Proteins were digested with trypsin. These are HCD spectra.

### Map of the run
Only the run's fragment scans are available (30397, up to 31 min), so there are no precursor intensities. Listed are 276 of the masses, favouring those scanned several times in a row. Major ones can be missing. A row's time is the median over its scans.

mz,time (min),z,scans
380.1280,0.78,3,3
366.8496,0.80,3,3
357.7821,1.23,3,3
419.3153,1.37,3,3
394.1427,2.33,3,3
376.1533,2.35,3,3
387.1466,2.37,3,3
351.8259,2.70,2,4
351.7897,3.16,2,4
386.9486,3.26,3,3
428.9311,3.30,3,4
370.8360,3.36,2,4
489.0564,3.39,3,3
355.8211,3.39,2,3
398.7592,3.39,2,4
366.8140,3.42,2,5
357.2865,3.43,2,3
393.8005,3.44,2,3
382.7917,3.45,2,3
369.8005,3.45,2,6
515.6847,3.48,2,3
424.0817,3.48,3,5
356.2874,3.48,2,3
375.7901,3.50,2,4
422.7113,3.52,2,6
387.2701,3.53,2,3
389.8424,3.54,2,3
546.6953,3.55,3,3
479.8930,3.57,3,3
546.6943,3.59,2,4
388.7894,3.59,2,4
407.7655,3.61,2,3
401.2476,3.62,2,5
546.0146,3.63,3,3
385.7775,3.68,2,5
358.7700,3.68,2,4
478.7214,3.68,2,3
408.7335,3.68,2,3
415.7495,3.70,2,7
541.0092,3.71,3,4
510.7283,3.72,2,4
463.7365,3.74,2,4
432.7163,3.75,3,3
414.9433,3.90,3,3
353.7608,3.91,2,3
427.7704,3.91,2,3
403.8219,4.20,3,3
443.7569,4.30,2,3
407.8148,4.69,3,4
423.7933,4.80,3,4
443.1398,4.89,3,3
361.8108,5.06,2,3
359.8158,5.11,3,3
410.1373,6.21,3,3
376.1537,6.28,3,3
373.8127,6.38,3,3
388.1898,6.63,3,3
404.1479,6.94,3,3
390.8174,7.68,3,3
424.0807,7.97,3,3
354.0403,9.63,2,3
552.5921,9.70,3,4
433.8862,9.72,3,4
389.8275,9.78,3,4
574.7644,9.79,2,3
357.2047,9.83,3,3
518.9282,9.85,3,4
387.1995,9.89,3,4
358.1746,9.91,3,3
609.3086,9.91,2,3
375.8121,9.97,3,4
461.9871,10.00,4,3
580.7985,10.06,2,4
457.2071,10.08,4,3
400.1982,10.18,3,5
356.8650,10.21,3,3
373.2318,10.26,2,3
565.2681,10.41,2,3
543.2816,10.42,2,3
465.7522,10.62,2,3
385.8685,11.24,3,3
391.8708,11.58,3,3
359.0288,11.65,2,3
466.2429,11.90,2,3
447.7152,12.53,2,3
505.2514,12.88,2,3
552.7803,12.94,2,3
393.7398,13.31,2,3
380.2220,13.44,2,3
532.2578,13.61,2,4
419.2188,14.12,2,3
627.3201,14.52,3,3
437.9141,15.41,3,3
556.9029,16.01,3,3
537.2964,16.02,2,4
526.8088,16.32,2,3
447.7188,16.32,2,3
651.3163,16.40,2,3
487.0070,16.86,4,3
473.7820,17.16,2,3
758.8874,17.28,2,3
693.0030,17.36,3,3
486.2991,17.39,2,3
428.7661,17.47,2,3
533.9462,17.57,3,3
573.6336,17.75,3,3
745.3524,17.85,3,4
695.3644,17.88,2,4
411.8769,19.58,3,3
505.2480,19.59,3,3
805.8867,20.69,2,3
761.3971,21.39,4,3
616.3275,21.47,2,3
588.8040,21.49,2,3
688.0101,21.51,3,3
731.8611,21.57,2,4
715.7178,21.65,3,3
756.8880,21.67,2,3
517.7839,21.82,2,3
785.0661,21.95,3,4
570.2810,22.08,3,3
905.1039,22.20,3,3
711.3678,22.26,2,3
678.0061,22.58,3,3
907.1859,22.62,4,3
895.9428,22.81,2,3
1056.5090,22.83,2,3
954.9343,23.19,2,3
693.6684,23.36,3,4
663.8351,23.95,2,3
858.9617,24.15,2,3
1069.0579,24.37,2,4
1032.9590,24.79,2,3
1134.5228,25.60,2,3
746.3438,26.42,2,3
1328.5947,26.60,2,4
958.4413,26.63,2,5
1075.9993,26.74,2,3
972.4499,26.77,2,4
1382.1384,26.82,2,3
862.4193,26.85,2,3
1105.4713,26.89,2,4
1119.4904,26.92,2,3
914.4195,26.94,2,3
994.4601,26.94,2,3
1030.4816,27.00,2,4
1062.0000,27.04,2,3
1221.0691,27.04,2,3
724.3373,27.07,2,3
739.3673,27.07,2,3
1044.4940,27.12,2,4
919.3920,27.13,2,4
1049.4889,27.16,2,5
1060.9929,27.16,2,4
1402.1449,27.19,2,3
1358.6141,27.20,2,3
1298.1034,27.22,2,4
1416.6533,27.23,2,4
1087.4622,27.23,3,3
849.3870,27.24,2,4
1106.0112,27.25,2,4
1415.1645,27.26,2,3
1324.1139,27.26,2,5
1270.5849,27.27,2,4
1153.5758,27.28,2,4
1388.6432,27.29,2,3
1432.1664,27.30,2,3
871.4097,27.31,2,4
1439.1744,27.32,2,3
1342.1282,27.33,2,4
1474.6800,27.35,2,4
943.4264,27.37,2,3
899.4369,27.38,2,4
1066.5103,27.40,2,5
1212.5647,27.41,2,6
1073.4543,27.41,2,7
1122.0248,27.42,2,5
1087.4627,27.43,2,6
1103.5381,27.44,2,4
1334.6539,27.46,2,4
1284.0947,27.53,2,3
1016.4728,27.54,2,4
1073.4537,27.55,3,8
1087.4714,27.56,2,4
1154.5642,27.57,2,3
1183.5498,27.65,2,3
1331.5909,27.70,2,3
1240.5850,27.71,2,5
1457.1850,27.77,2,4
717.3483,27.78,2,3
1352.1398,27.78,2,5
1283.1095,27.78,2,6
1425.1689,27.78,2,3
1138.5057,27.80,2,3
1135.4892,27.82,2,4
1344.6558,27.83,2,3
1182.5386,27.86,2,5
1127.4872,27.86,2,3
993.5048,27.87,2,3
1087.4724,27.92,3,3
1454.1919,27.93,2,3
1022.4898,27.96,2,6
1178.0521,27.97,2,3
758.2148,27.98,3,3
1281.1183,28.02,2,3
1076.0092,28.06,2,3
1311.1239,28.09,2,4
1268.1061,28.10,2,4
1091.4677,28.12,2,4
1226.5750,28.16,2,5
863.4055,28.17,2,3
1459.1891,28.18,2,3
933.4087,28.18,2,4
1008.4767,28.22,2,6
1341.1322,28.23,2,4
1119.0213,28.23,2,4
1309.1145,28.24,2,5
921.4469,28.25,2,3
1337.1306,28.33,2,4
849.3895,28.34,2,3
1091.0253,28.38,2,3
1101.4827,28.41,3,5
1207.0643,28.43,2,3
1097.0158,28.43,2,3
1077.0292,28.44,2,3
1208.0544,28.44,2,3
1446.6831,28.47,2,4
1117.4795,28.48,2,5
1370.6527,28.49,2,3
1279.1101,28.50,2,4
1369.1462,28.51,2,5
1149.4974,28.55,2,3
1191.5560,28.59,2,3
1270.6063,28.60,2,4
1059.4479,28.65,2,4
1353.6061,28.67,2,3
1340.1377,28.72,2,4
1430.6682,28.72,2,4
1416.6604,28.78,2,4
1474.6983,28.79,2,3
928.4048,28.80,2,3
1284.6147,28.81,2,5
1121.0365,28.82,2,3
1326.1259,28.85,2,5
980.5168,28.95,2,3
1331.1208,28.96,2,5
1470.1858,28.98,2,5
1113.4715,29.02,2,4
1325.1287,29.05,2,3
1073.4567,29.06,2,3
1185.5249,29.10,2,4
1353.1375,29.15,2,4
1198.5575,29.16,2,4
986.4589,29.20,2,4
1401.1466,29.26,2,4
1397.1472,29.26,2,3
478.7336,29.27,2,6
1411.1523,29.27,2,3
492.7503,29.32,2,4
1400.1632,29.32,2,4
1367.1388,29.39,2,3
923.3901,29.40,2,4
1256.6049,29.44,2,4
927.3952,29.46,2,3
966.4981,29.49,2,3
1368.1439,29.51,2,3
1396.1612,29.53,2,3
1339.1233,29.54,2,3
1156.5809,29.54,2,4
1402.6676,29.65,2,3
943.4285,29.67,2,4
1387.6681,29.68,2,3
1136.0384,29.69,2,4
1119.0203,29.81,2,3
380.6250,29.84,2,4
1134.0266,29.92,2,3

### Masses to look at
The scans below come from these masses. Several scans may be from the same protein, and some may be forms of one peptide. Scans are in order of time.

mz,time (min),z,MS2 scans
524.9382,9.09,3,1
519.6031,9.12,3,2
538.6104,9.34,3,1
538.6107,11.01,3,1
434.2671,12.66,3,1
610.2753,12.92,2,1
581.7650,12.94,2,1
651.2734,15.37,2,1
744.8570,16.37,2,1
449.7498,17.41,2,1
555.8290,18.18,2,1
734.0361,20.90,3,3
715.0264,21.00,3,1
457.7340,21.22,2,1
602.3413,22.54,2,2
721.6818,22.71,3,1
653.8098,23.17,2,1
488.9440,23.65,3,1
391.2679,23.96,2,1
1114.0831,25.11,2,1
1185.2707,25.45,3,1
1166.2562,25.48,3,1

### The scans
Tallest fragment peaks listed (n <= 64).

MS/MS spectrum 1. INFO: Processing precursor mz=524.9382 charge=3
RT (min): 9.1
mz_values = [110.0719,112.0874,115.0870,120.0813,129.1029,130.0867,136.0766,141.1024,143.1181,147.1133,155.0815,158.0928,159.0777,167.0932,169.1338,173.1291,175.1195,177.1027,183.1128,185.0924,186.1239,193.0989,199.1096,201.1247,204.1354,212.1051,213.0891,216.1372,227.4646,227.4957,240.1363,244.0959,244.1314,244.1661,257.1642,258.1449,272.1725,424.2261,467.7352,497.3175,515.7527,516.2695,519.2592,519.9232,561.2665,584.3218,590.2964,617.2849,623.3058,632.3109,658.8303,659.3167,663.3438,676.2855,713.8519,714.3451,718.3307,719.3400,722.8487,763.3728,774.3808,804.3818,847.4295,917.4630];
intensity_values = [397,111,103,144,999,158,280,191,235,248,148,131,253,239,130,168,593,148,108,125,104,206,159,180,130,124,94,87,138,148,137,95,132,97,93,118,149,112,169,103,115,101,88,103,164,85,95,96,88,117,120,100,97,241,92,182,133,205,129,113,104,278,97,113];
Rank 1: KQAQEAIKDE(+57.02)AER
P(correct): 35%
Not ruled out: KQAQEAIKDEAE(+57.02)R (35%)
The peaks do not settle the modification site.
Peak identities for the leading candidate:
ion	m/z
y1	175.1195
y4	561.2665
y5	676.2855
y6	804.3818
y7	917.4630
y10²⁺	623.3058
y11²⁺	658.8303
y12²⁺	722.8487
b2	257.1642
y1-NH3	158.0928
y12-H2O²⁺	713.8519
y12-NH3²⁺	714.3451
b2-NH3	240.1363
precursor-NH3³⁺	519.2592
imm(R-NH3)	112.0874

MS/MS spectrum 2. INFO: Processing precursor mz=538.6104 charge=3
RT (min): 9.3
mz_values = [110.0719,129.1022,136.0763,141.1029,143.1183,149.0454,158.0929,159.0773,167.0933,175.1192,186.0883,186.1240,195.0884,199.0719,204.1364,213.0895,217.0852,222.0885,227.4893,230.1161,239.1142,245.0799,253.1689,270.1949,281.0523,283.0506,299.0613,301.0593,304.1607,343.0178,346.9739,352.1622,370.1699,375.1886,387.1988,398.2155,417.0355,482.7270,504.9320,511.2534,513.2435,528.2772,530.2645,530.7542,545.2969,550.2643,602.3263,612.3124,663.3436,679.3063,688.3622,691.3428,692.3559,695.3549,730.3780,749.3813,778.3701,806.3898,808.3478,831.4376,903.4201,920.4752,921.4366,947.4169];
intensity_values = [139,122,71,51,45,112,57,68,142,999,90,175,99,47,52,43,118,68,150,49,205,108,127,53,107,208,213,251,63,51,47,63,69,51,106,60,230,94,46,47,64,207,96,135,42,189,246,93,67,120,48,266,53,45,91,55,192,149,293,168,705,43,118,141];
Rank 1: THANIGTIGHVDH(+57.02)GK
P(correct): 35%
Not ruled out: n/a
Peak identities:
ion	m/z
y2	204.1364
y3	398.2155
y4	513.2435
y5	612.3124
y6	749.3813
y6²⁺	375.1886
y7	806.3898
y13²⁺	688.3622
y14³⁺	504.9320
b2	239.1142
b7	695.3549
y1-H2O	129.1022
y2-H2O	186.1240
y10-H2O²⁺	530.2645
y10-NH3²⁺	530.7542
imm(H)	110.0719

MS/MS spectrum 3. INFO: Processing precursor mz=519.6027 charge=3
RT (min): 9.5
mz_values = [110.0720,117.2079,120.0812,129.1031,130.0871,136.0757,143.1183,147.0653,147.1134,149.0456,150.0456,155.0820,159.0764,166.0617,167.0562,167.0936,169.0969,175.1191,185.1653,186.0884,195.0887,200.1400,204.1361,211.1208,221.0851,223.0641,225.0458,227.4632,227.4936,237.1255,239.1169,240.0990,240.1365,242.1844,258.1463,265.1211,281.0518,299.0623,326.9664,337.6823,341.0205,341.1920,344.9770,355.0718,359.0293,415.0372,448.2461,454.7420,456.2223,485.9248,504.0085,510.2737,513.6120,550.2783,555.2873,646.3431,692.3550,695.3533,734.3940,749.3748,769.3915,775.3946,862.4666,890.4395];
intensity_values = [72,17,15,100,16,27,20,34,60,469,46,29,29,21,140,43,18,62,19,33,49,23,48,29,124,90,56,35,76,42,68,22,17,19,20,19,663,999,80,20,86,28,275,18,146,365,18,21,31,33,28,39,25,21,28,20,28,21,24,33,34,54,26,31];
Rank 1: THANIGTIGHVDHGK
P(correct): 90%
Not ruled out: n/a
Peak identities:
ion	m/z
y1	147.1134
y2	204.1361
y3	341.1920
y4	456.2223
y5	555.2873
y6	692.3550
y7	749.3748
y8	862.4666
y14³⁺	485.9248
b2	239.1169
b7	695.3533
y1-H2O	129.1031
y1-NH3	130.0871
a2	211.1208
precursor-H2O³⁺	513.6120
imm(H)	110.0720

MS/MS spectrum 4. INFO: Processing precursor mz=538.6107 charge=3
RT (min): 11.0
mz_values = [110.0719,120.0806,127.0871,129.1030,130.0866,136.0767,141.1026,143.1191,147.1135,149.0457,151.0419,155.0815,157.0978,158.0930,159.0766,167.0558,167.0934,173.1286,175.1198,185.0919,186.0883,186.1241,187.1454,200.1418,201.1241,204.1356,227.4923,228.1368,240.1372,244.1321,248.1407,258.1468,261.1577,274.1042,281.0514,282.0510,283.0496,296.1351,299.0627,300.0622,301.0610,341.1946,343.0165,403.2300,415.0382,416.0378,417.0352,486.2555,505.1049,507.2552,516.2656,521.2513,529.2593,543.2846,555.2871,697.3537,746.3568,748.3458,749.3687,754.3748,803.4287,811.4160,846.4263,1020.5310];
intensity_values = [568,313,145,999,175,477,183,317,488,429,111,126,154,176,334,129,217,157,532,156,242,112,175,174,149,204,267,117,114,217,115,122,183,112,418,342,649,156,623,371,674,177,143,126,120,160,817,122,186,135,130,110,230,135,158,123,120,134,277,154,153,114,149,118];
Against scan 3, the neutral mass is about 57.02 Da heavier. Recurring here: that scan's y1, y2, y3, y5 and y7. Moved by the same mass: scan 3's b2 to 296.1351.
Rank 1: (+57.02)-THANIGTIGHVDHGK
P(correct): 65%
Not ruled out: TH(+57.02)ANIGTIGHVDHGK (20%)
The peaks do not settle the modification site.
Peak identities for the leading candidate:
ion	m/z
y1	147.1135
y2	204.1356
y3	341.1946
y5	555.2871
y7	749.3687
y10	1020.5310
b1	159.0766
b2	296.1351
y1-H2O	129.1030
y1-NH3	130.0866
y2-H2O	186.1241
imm(H)	110.0719

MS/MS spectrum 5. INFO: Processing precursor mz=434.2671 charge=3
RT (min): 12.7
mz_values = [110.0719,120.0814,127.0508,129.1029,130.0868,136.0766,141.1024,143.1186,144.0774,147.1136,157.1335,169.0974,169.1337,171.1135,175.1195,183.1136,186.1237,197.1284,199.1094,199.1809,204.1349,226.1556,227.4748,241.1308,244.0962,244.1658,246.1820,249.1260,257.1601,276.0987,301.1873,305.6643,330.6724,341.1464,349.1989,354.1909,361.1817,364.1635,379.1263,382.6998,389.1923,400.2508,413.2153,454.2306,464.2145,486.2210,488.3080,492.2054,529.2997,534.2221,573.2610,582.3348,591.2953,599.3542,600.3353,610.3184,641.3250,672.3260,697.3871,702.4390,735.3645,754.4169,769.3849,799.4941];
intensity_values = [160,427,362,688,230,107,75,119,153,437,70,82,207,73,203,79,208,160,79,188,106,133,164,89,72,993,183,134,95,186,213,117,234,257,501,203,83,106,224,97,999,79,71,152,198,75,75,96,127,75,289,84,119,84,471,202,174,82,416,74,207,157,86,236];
Rank 1: KSTGKPTLIEVK
P(correct): 90%
Not ruled out: n/a
Peak identities:
ion	m/z
y1	147.1136
y2	246.1820
y4	488.3080
y6	702.4390
y7	799.4941
y7²⁺	400.2508
b6	599.3542
y1-H2O	129.1029
y1-NH3	130.0868
b2-NH3	199.1094
b6-NH3	582.3348

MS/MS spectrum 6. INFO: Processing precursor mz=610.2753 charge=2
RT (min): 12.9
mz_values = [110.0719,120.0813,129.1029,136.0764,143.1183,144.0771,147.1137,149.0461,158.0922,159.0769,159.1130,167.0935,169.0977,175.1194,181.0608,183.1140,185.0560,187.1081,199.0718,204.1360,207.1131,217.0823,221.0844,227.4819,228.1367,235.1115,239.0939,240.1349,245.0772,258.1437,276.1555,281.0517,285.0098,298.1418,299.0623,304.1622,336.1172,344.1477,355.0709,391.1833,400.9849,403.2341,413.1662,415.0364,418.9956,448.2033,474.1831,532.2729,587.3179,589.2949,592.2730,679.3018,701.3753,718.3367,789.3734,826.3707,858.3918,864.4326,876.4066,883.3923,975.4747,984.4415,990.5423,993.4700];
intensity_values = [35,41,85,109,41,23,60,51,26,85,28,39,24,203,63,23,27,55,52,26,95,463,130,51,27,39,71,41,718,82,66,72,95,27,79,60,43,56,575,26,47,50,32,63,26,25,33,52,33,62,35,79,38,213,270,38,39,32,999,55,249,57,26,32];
Rank 1: DEVSAEE(+57.02)VER
P(correct): 40%
Not ruled out: DEVSAE(+57.02)EVER (35%)
The peaks do not settle the modification site.
Peak identities for the leading candidate:
ion	m/z
y1	175.1194
y2	304.1622
y3	403.2341
y4	589.2949
y5	718.3367
y6	789.3734
y7	876.4066
y8	975.4747
b2	245.0772
b3	344.1477
y1-NH3	158.0922
y7-H2O	858.3918
b4-H2O	413.1662
a2	217.0823
int SA	159.0769
int VS-CO	159.1130
int VS-H2O	169.0977
int VS	187.1081
int VSA-H2O	240.1349
int VSA	258.1437
int SAEE(+57.02)	474.1831

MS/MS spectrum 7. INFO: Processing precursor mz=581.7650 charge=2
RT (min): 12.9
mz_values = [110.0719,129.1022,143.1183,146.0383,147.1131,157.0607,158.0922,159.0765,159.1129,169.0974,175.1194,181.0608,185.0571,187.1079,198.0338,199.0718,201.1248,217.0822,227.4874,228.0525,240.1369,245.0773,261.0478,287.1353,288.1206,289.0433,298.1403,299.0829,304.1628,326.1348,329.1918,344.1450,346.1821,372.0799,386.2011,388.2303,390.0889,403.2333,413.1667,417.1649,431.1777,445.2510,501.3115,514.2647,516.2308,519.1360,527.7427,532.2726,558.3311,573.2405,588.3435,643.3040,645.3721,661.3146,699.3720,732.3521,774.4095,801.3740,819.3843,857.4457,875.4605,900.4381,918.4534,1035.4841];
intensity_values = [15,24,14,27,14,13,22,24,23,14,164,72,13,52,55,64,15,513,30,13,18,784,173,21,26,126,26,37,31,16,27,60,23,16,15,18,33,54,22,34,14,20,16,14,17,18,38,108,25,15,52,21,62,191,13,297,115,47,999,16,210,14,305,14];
Rank 1: DEVSAEEVER
P(correct): 99%
Not ruled out: n/a
Peak identities:
ion	m/z
y1	175.1194
y2	304.1628
y3	403.2333
y4	532.2726
y5	661.3146
y6	732.3521
y7	819.3843
y8	918.4534
b2	245.0773
b3	344.1450
b4	431.1777
y1-NH3	158.0922
y2-NH3	287.1353
y3-NH3	386.2011
y4-H2O	514.2647
y5-H2O	643.3040
y7-H2O	801.3740
y8-H2O	900.4381
b3-H2O	326.1348
b4-H2O	413.1667
a2	217.0822
int SA	159.0765
int VS-CO	159.1129
int VS-H2O	169.0974
int VS	187.1079
int SAE	288.1206
int SAEE	417.1649

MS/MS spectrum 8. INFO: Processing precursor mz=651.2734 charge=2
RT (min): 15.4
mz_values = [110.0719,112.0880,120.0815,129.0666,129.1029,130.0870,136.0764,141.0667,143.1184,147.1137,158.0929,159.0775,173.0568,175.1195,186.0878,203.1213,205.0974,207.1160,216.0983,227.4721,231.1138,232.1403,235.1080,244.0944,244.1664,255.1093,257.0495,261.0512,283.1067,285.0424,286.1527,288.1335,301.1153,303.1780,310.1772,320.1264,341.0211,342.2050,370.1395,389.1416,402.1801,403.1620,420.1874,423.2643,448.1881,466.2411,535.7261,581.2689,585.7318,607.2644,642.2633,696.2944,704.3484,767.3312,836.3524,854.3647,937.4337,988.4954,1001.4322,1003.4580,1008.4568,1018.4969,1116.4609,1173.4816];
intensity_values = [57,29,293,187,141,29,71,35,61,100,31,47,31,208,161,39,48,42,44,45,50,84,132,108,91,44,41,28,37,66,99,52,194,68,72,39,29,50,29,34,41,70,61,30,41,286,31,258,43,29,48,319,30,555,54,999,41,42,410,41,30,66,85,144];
Rank 1: GAGDFSADDYAGR
P(correct): 99%
Not ruled out: n/a
Peak identities:
ion	m/z
y1	175.1195
y2	232.1403
y3	303.1780
y4	466.2411
y5	581.2689
y6	696.2944
y7	767.3312
y8	854.3647
y9	1001.4322
y10	1116.4609
y11	1173.4816
b2	129.0666
b3	186.0878
b4	301.1153
b5	448.1881
y3-NH3	286.1527
y8-H2O	836.3524
b4-H2O	283.1067
a3	158.0929
a5	420.1874
precursor-H2O²⁺	642.2633
int SA-H2O	141.0667
int SA	159.0775
int GD	173.0568
int FS	235.1080
int AGD	244.0944
int GDF	320.1264
imm(R-NH3)	112.0880
imm(F)	120.0815
imm(Y)	136.0764

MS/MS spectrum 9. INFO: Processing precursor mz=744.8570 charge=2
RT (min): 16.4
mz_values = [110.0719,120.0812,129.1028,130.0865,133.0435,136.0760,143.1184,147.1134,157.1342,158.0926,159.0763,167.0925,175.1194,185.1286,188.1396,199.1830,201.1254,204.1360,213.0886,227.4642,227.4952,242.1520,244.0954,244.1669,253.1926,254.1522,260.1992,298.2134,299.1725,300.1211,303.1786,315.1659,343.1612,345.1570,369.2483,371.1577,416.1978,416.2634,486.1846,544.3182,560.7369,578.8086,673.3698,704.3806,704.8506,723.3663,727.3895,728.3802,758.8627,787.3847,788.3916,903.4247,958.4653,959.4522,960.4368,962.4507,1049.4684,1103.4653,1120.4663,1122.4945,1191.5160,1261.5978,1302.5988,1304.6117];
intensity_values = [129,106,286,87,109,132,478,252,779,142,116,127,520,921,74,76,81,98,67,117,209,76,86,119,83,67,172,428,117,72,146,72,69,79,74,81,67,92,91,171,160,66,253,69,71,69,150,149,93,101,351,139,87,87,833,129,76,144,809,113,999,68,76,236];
Rank 1: AIIAC(+57.02)GDDEQLQR
P(correct): 99%
Not ruled out: n/a
Peak identities:
ion	m/z
y1	175.1194
y2	303.1786
y3	416.2634
y4	544.3182
y5	673.3698
y6	788.3916
y7	903.4247
y8	960.4368
y9	1120.4663
y9²⁺	560.7369
y10	1191.5160
y11	1304.6117
b2	185.1286
b3	298.2134
b4	369.2483
y1-NH3	158.0926
a2	157.1342
int QL	242.1520
int IAC(+57.02)	345.1570
imm(C(cam))	133.0435

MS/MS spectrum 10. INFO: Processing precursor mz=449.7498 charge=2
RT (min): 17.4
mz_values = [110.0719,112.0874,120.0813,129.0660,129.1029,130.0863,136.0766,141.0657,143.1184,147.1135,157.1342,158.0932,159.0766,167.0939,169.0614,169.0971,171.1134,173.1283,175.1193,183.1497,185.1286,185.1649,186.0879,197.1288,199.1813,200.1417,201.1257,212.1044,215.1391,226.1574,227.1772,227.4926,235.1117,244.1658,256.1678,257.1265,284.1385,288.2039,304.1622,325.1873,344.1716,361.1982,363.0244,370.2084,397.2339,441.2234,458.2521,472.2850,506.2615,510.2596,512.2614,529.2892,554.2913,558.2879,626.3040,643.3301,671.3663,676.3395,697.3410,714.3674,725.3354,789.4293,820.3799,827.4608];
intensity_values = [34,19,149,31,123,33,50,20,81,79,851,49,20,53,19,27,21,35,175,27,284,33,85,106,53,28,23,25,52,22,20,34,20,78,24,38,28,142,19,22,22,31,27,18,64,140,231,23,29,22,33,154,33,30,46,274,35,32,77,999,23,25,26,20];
Rank 1: AIANAPWR
P(correct): 99%
Not ruled out: n/a
Peak identities:
ion	m/z
y1	175.1193
y2	361.1982
y3	458.2521
y4	529.2892
y5	643.3301
y6	714.3674
y7	827.4608
b2	185.1286
b3	256.1678
b4	370.2084
y1-NH3	158.0932
y2-NH3	344.1716
y3-NH3	441.2234
y4-NH3	512.2614
y5-NH3	626.3040
y6-NH3	697.3410
a2	157.1342
int AP	169.0971
int AN	186.0879
int ANA	257.1265
int PW	284.1385
imm(R-NH3)	112.0874

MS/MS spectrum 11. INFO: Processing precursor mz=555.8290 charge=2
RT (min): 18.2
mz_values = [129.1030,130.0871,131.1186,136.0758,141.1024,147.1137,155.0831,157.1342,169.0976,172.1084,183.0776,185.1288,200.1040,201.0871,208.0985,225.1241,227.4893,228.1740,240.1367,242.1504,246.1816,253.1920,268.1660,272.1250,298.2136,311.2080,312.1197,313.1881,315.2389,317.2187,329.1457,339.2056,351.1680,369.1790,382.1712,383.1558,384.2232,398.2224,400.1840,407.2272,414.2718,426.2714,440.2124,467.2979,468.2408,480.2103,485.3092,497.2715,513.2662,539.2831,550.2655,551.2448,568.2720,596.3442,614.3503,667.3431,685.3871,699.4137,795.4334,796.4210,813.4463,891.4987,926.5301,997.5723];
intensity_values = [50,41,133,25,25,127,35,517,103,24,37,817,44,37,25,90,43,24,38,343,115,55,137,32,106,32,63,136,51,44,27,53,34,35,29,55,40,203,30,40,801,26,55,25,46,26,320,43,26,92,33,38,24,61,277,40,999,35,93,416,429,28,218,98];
Rank 1: IALQVLDNPK
P(correct): 98%
Not ruled out: n/a
Peak identities:
ion	m/z
y1	147.1137
y6	685.3871
y7	813.4463
y7²⁺	407.2272
y8	926.5301
y9	997.5723
b2	185.1288
b3	298.2136
b4	426.2714
y1-H2O	129.1030
y1-NH3	130.0871
y7-H2O	795.4334
y7-NH3	796.4210
y7-H2O²⁺	398.2224
a2	157.1342
int LQ	242.1504
int ALQ	313.1881
int LDNP	440.2124

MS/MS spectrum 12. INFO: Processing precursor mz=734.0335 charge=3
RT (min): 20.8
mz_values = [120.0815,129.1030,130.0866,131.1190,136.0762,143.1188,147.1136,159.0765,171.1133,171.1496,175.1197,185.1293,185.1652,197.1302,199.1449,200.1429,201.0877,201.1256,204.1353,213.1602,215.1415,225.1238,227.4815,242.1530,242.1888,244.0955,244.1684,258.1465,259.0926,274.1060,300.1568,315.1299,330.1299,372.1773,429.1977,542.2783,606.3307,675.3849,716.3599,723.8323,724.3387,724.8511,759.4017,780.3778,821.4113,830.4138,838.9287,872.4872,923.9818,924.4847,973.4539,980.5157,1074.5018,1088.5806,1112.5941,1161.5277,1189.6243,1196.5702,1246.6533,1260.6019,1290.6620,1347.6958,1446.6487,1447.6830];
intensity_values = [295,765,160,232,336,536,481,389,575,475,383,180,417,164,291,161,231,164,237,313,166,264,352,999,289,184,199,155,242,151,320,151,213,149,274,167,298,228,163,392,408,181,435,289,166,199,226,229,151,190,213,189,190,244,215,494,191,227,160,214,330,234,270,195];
Rank 1: VAEEIVLGEVSTGAH(+57.02)NDFQK
P(correct): 35%
Not ruled out: VAEEIVLGEVSTGAHND(+57.02)FQK (35%)
The peaks do not settle the modification site.
Peak identities for the leading candidate:
ion	m/z
y1	147.1136
y8	973.4539
y9	1074.5018
y10	1161.5277
y11	1260.6019
y13	1446.6487
y13²⁺	723.8323
y14²⁺	780.3778
b2	171.1133
b3	300.1568
b4	429.1977
b5	542.2783
y1-H2O	129.1030
y1-NH3	130.0866
y2-NH3	258.1465
y15-NH3²⁺	821.4113
a2	143.1188
int AEE	330.1299
int EEI	372.1773
imm(F)	120.0815
y13²⁺ iso1	724.3387

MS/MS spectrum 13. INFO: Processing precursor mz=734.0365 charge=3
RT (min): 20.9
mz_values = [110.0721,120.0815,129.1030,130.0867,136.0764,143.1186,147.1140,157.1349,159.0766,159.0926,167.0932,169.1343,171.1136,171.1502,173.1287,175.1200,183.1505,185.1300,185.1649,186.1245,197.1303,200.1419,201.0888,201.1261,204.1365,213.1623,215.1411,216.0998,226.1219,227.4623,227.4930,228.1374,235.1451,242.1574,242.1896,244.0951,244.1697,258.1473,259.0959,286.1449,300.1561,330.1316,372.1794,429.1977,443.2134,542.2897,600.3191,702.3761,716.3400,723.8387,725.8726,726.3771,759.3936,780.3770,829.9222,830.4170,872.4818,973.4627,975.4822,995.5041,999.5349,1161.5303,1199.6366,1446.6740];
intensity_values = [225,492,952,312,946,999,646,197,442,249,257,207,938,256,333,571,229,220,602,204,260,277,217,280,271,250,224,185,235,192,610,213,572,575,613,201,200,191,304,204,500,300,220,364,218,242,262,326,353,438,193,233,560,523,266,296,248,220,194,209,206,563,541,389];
Rank 1: VAEEIVLGEVSTGAH(+57.02)NDFQK
P(correct): 20%
Not ruled out: VAEEIVLGEVSTGAHND(+57.02)FQK (20%)
The peaks do not settle the modification site.
Peak identities for the leading candidate:
ion	m/z
y1	147.1140
y8	973.4627
y10	1161.5303
y13	1446.6740
y13²⁺	723.8387
y14²⁺	780.3770
y15²⁺	829.9222
b2	171.1136
b3	300.1561
b4	429.1977
b5	542.2897
y1-H2O	129.1030
y1-NH3	130.0867
y2-NH3	258.1473
a2	143.1186
int AEE	330.1316
int EEI	372.1794
int AEEI	443.2134
imm(H)	110.0721
imm(F)	120.0815
y15²⁺ iso1	830.4170

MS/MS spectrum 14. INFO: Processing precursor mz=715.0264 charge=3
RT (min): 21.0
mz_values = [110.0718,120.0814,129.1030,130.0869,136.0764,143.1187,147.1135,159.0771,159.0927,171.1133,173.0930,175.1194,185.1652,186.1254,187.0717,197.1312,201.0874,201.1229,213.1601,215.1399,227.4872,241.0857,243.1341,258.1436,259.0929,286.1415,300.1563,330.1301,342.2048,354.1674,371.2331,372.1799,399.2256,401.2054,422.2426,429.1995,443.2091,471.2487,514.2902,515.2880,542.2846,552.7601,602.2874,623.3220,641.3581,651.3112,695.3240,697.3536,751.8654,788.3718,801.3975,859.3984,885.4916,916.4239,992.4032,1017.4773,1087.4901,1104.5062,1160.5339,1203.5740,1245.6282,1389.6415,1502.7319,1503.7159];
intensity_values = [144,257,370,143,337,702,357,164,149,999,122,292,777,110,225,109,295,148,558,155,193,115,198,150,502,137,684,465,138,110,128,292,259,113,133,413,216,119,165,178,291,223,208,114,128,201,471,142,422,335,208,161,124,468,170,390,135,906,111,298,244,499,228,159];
Rank 1: VAEEIVLGEVSTGAHNDFQK
P(correct): 99%
Not ruled out: n/a
Peak identities:
ion	m/z
y1	147.1135
y3	422.2426
y5	651.3112
y6	788.3718
y7	859.3984
y8	916.4239
y9	1017.4773
y10	1104.5062
y10²⁺	552.7601
y11	1203.5740
y11²⁺	602.2874
y13	1389.6415
y13²⁺	695.3240
y14	1502.7319
y14²⁺	751.8654
y15²⁺	801.3975
b2	171.1133
b3	300.1563
b4	429.1995
b5	542.2846
b6	641.3581
y1-H2O	129.1030
y1-NH3	130.0869
y2-NH3	258.1436
y10-NH3	1087.4901
a2	143.1187
a4	401.2054
a5	514.2902
int TG	159.0771
int AE-CO	173.0930
int IV-CO	185.1652
int GE	187.0717
int AE	201.0874
int IV	213.1601
int EI-CO	215.1399
int EI	243.1341
int EE	259.0929
int GEV	286.1415
int AEE	330.1301
int EIV	342.2048
int EEI-H2O	354.1674
int EEI	372.1799
int VLGE	399.2256
int EEIV	471.2487
imm(H)	110.0718
imm(F)	120.0814

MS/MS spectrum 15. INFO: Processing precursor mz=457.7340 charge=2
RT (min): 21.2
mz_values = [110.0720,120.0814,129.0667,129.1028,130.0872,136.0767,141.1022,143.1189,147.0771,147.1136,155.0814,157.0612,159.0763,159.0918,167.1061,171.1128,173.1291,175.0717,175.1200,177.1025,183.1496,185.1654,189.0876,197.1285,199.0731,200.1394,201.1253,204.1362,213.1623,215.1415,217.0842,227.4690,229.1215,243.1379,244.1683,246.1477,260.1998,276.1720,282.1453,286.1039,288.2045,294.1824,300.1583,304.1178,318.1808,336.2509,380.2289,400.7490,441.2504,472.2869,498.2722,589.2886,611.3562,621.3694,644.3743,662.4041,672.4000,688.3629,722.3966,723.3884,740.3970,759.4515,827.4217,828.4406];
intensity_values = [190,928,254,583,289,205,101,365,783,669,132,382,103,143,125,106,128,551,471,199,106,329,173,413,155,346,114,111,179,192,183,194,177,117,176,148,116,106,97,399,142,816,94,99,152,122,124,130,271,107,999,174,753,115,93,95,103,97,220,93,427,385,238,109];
Rank 1: SSEIGFFK
P(correct): 99%
Not ruled out: n/a
Peak identities:
ion	m/z
y1	147.1136
y2	294.1824
y3	441.2504
y4	498.2722
y5	611.3562
y6	740.3970
y7	827.4217
b2	175.0717
b3	304.1178
y1-H2O	129.1028
y1-NH3	130.0872
y2-H2O	276.1720
y6-H2O	722.3966
b2-H2O	157.0612
b3-H2O	286.1039
a2	147.0771
int IG-CO	143.1189
int IG	171.1128
int SE-CO	189.0876
int SE-H2O	199.0731
int SE	217.0842
int EIG-H2O	282.1453
int EIG	300.1583
int IGF	318.1808
imm(F)	120.0814

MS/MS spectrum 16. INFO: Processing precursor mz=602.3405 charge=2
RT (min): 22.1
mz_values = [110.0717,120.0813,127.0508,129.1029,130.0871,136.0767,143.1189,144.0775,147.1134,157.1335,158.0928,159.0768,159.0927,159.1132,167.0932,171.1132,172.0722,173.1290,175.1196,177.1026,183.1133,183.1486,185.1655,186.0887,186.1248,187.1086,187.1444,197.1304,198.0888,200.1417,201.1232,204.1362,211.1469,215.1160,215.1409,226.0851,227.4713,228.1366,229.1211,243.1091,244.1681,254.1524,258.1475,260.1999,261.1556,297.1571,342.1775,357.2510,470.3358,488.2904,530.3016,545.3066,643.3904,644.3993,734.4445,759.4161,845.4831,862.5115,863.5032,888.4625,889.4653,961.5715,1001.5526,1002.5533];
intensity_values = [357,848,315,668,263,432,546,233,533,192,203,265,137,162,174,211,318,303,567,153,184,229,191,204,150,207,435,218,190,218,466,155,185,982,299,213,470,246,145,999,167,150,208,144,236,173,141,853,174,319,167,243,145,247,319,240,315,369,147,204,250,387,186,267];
Rank 1: (+57.02)-NAVQYTLPIK
P(correct): 85%
Not ruled out: n/a
Peak identities:
ion	m/z
y1	147.1134
y2	260.1999
y3	357.2510
y4	470.3358
y6	734.4445
y7	862.5115
y8	961.5715
b1	172.0722
b2	243.1091
b3	342.1775
y1-H2O	129.1029
y1-NH3	130.0871
y7-NH3	845.4831
b2-NH3	226.0851
a1	144.0775
a2	215.1160
imm(Y)	136.0767

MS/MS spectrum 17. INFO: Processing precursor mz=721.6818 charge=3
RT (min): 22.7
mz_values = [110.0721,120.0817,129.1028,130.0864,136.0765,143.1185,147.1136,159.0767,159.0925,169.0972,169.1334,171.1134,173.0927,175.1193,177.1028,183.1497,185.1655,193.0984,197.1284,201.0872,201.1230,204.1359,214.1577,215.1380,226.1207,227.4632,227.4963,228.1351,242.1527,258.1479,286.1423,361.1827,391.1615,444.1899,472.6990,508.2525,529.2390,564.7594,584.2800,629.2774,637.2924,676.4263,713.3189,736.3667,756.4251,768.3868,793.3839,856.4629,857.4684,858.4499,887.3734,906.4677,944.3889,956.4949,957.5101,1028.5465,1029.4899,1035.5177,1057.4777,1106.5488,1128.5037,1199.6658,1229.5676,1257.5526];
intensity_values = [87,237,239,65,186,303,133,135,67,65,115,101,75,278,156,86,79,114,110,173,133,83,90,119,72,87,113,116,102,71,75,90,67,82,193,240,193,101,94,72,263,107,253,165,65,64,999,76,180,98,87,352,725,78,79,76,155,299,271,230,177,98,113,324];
Rank 1: none found

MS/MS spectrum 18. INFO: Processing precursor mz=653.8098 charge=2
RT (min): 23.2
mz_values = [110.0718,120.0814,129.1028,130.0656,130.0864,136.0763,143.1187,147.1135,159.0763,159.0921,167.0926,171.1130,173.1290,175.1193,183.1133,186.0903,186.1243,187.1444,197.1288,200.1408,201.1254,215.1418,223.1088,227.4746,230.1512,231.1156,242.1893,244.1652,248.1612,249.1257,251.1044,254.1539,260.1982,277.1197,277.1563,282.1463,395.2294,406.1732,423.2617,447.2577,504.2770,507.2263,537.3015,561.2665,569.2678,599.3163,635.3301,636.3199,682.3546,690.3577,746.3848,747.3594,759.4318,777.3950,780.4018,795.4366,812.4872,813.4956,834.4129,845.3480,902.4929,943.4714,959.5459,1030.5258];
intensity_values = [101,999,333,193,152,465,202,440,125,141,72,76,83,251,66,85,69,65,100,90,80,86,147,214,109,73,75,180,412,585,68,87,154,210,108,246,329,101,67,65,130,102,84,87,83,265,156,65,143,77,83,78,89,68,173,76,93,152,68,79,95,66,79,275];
Rank 1: FESYGWNYLK
P(correct): 99%
Not ruled out: n/a
Peak identities:
ion	m/z
y1	147.1135
y2	260.1982
y3	423.2617
y4	537.3015
y6	780.4018
y7	943.4714
b2	277.1197
y1-H2O	129.1028
y1-NH3	130.0864
y2-H2O	242.1893
a2	249.1257
imm(F)	120.0814
imm(Y)	136.0763
imm(W)	159.0921

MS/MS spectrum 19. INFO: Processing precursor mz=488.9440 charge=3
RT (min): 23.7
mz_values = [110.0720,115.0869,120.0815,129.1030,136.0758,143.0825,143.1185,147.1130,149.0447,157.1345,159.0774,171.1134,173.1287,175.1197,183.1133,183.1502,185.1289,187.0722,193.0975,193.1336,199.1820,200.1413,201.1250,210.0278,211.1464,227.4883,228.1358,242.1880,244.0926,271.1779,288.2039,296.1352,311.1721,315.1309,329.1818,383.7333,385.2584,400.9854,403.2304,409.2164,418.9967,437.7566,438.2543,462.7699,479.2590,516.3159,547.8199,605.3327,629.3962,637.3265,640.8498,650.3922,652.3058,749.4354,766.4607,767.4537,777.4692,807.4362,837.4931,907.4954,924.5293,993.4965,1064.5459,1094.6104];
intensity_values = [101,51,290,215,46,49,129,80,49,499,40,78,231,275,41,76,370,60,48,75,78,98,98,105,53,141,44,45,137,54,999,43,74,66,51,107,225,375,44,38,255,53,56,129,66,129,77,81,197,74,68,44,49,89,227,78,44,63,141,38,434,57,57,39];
Rank 1: LAADGISAHILDLR
P(correct): 99%
Not ruled out: n/a
Peak identities:
ion	m/z
y1	175.1197
y2	288.2039
y3	403.2304
y4	516.3159
y5	629.3962
y6	766.4607
y6²⁺	383.7333
y7	837.4931
y8	924.5293
y8²⁺	462.7699
y10²⁺	547.8199
y11²⁺	605.3327
y12²⁺	640.8498
b2	185.1289
y2-NH3	271.1779
y6-NH3	749.4354
y8-NH3	907.4954
a2	157.1345
int AA-CO	115.0869
int AA	143.0825
int GI-CO	143.1185
int SA	159.0774
int GI	171.1134
int IS-CO	173.1287
int IS-H2O	183.1133
int AD	187.0722
int IS	201.1250
int ADG	244.0926
int SAH	296.1352
int AADG	315.1309
int GISA	329.1818
int HILD	479.2590
imm(H)	110.0720

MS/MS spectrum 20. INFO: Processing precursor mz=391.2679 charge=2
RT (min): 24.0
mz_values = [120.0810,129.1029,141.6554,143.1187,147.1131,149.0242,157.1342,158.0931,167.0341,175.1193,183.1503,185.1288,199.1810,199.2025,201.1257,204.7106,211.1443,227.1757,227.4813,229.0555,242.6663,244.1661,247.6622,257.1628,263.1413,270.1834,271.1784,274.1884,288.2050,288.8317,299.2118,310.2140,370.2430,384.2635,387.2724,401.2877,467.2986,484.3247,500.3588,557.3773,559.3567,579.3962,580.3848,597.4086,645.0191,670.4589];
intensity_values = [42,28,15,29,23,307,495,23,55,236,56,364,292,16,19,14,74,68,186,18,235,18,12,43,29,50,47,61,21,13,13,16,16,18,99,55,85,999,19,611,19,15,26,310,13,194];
Rank 1: ALLPLVR
P(correct): 95%
Not ruled out: n/a
Peak identities:
ion	m/z
y1	175.1193
y2	274.1884
y3	387.2724
y4	484.3247
y4²⁺	242.6663
y5	597.4086
y5²⁺	299.2118
b2	185.1288
y1-NH3	158.0931
y2-NH3	257.1628
y3-NH3	370.2430
y4-NH3	467.2986
y5-NH3	580.3848
a2	157.1342
int LP-CO	183.1503
int LL-CO	199.1810
int LP	211.1443
int LL	227.1757
int PLV	310.2140

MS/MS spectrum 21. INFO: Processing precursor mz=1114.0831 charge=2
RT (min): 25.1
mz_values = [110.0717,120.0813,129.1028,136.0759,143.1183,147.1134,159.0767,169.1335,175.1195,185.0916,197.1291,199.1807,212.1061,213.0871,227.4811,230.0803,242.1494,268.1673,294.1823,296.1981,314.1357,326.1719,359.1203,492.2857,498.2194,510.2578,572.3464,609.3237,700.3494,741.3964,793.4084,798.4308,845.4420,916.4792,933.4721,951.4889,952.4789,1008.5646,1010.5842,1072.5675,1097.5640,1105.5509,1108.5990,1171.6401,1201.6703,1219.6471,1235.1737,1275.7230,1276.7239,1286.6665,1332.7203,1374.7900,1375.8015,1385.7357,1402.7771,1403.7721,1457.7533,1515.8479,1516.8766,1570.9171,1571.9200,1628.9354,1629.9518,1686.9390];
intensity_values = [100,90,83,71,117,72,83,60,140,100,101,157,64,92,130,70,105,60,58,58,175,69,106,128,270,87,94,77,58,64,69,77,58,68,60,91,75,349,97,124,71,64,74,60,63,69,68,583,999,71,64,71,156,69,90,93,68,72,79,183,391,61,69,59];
Rank 1: IQPDIGFAVDVGVAGDTPGVTAK
P(correct): 90%
Not ruled out: n/a
Peak identities:
ion	m/z
y1	147.1134
y6	572.3464
y9	845.4420
y10	916.4792
y12	1072.5675
y13	1171.6401
y14	1286.6665
y15	1385.7357
b2	242.1494
y1-H2O	129.1028
imm(F)	120.0813

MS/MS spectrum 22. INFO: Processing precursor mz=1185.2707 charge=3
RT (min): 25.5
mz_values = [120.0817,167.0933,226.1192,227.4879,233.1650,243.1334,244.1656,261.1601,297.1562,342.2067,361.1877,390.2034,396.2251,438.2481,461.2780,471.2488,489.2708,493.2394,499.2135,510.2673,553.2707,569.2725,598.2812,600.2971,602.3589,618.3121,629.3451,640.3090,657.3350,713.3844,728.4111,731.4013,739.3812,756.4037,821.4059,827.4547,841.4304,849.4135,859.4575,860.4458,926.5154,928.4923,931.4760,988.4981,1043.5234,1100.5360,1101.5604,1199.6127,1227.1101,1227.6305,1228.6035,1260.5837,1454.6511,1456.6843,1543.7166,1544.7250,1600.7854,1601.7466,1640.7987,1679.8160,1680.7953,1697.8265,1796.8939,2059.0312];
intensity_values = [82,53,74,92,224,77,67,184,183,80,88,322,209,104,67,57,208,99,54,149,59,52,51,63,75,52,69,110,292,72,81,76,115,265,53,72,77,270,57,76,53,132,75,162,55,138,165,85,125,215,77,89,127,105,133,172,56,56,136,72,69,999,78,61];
Rank 1: FIEVLEEAGLPAGAVNFVPGSGAEVGDYLVDH(+57.02)PK
P(correct): 70%
Not ruled out: n/a
Peak identities:
ion	m/z
y2	244.1656
y3	438.2481
y4	553.2707
y7	928.4923
y8	1043.5234
y9	1100.5360
y10	1199.6127
y10²⁺	600.2971
y13	1456.6843
y14	1543.7166
y15	1600.7854
y16	1697.8265
y16²⁺	849.4135
y17	1796.8939
y24²⁺	1227.1101
b2	261.1601
b3	390.2034
b4	489.2708
b5	602.3589
b6	731.4013
b7	860.4458
b8	931.4760
b9	988.4981
y16-H2O	1679.8160
y16-NH3	1680.7953
b6-H2O	713.3844
a2	233.1650
a4	461.2780
int PAG	226.1192
int IE	243.1334
int PAGA	297.1562
int VNF	361.1877
int PAGAV	396.2251
int EVLE	471.2488
int PGSGAE	499.2135
int PAGAVN	510.2673
imm(F)	120.0817
y14 iso1	1544.7250

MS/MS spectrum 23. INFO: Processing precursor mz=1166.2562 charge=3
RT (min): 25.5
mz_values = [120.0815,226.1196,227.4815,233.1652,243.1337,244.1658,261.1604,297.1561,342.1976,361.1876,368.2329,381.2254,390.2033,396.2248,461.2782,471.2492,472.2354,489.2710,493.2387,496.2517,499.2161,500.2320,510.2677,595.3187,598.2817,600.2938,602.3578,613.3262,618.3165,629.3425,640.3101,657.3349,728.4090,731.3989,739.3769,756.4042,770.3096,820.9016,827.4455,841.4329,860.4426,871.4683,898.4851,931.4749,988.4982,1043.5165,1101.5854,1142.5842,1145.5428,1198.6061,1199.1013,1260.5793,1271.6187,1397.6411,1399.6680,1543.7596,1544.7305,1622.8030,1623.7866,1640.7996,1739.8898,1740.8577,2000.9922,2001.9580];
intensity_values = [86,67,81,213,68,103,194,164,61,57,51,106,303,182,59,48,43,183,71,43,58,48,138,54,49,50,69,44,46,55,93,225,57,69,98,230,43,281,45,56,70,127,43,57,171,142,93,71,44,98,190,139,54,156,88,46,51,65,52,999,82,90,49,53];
Rank 1: FIEVLEEAGLPAGAVNFVPGSGAEVGDYLVDHPK
P(correct): 99%
Not ruled out: n/a
Peak identities:
ion	m/z
y2	244.1658
y3	381.2254
y4	496.2517
y5	595.3187
y7	871.4683
y9	1043.5165
y10	1142.5842
y11	1271.6187
y15	1543.7596
y16	1640.7996
y16²⁺	820.9016
y19	2000.9922
y24²⁺	1198.6061
b2	261.1604
b3	390.2033
b4	489.2710
b5	602.3578
b6	731.3989
b7	860.4426
b8	931.4749
b9	988.4982
b10	1101.5854
y16-H2O	1622.8030
y16-NH3	1623.7866
a2	233.1652
a4	461.2782
int PAG	226.1196
int IE	243.1337
int PAGA	297.1561
int VNF	361.1876
int PAGAV	396.2248
int EVLE	471.2492
int PGSGAE	499.2161
int PAGAVN	510.2677
imm(F)	120.0815
y24²⁺ iso1	1199.1013

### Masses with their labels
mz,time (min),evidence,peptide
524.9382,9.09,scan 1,KQAQEAIKDE(+57.02)AER (only a guess)
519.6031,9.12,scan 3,THANIGTIGHVDHGK
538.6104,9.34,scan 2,THANIGTIGHVDH(+57.02)GK (only a guess)
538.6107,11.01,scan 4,(+57.02)-THANIGTIGHVDHGK (site uncertain)
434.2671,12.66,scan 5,KSTGKPTLIEVK
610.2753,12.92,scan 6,DEVSAEE(+57.02)VER (only a guess)
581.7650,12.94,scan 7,DEVSAEEVER
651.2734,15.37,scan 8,GAGDFSADDYAGR
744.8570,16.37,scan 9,AIIAC(+57.02)GDDEQLQR
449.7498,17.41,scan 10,AIANAPWR
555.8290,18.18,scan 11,IALQVLDNPK
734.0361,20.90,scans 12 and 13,VAEEIVLGEVSTGAH(+57.02)NDFQK (only a guess)
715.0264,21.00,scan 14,VAEEIVLGEVSTGAHNDFQK
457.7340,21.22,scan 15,SSEIGFFK
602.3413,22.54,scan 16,(+57.02)-NAVQYTLPIK
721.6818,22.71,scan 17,unlabelled
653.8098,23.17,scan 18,FESYGWNYLK
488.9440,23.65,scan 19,LAADGISAHILDLR
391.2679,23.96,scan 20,ALLPLVR
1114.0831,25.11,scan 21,IQPDIGFAVDVGVAGDTPGVTAK
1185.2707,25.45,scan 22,FIEVLEEAGLPAGAVNFVPGSGAEVGDYLVDH(+57.02)PK (uncertain)
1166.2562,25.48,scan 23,FIEVLEEAGLPAGAVNFVPGSGAEVGDYLVDHPK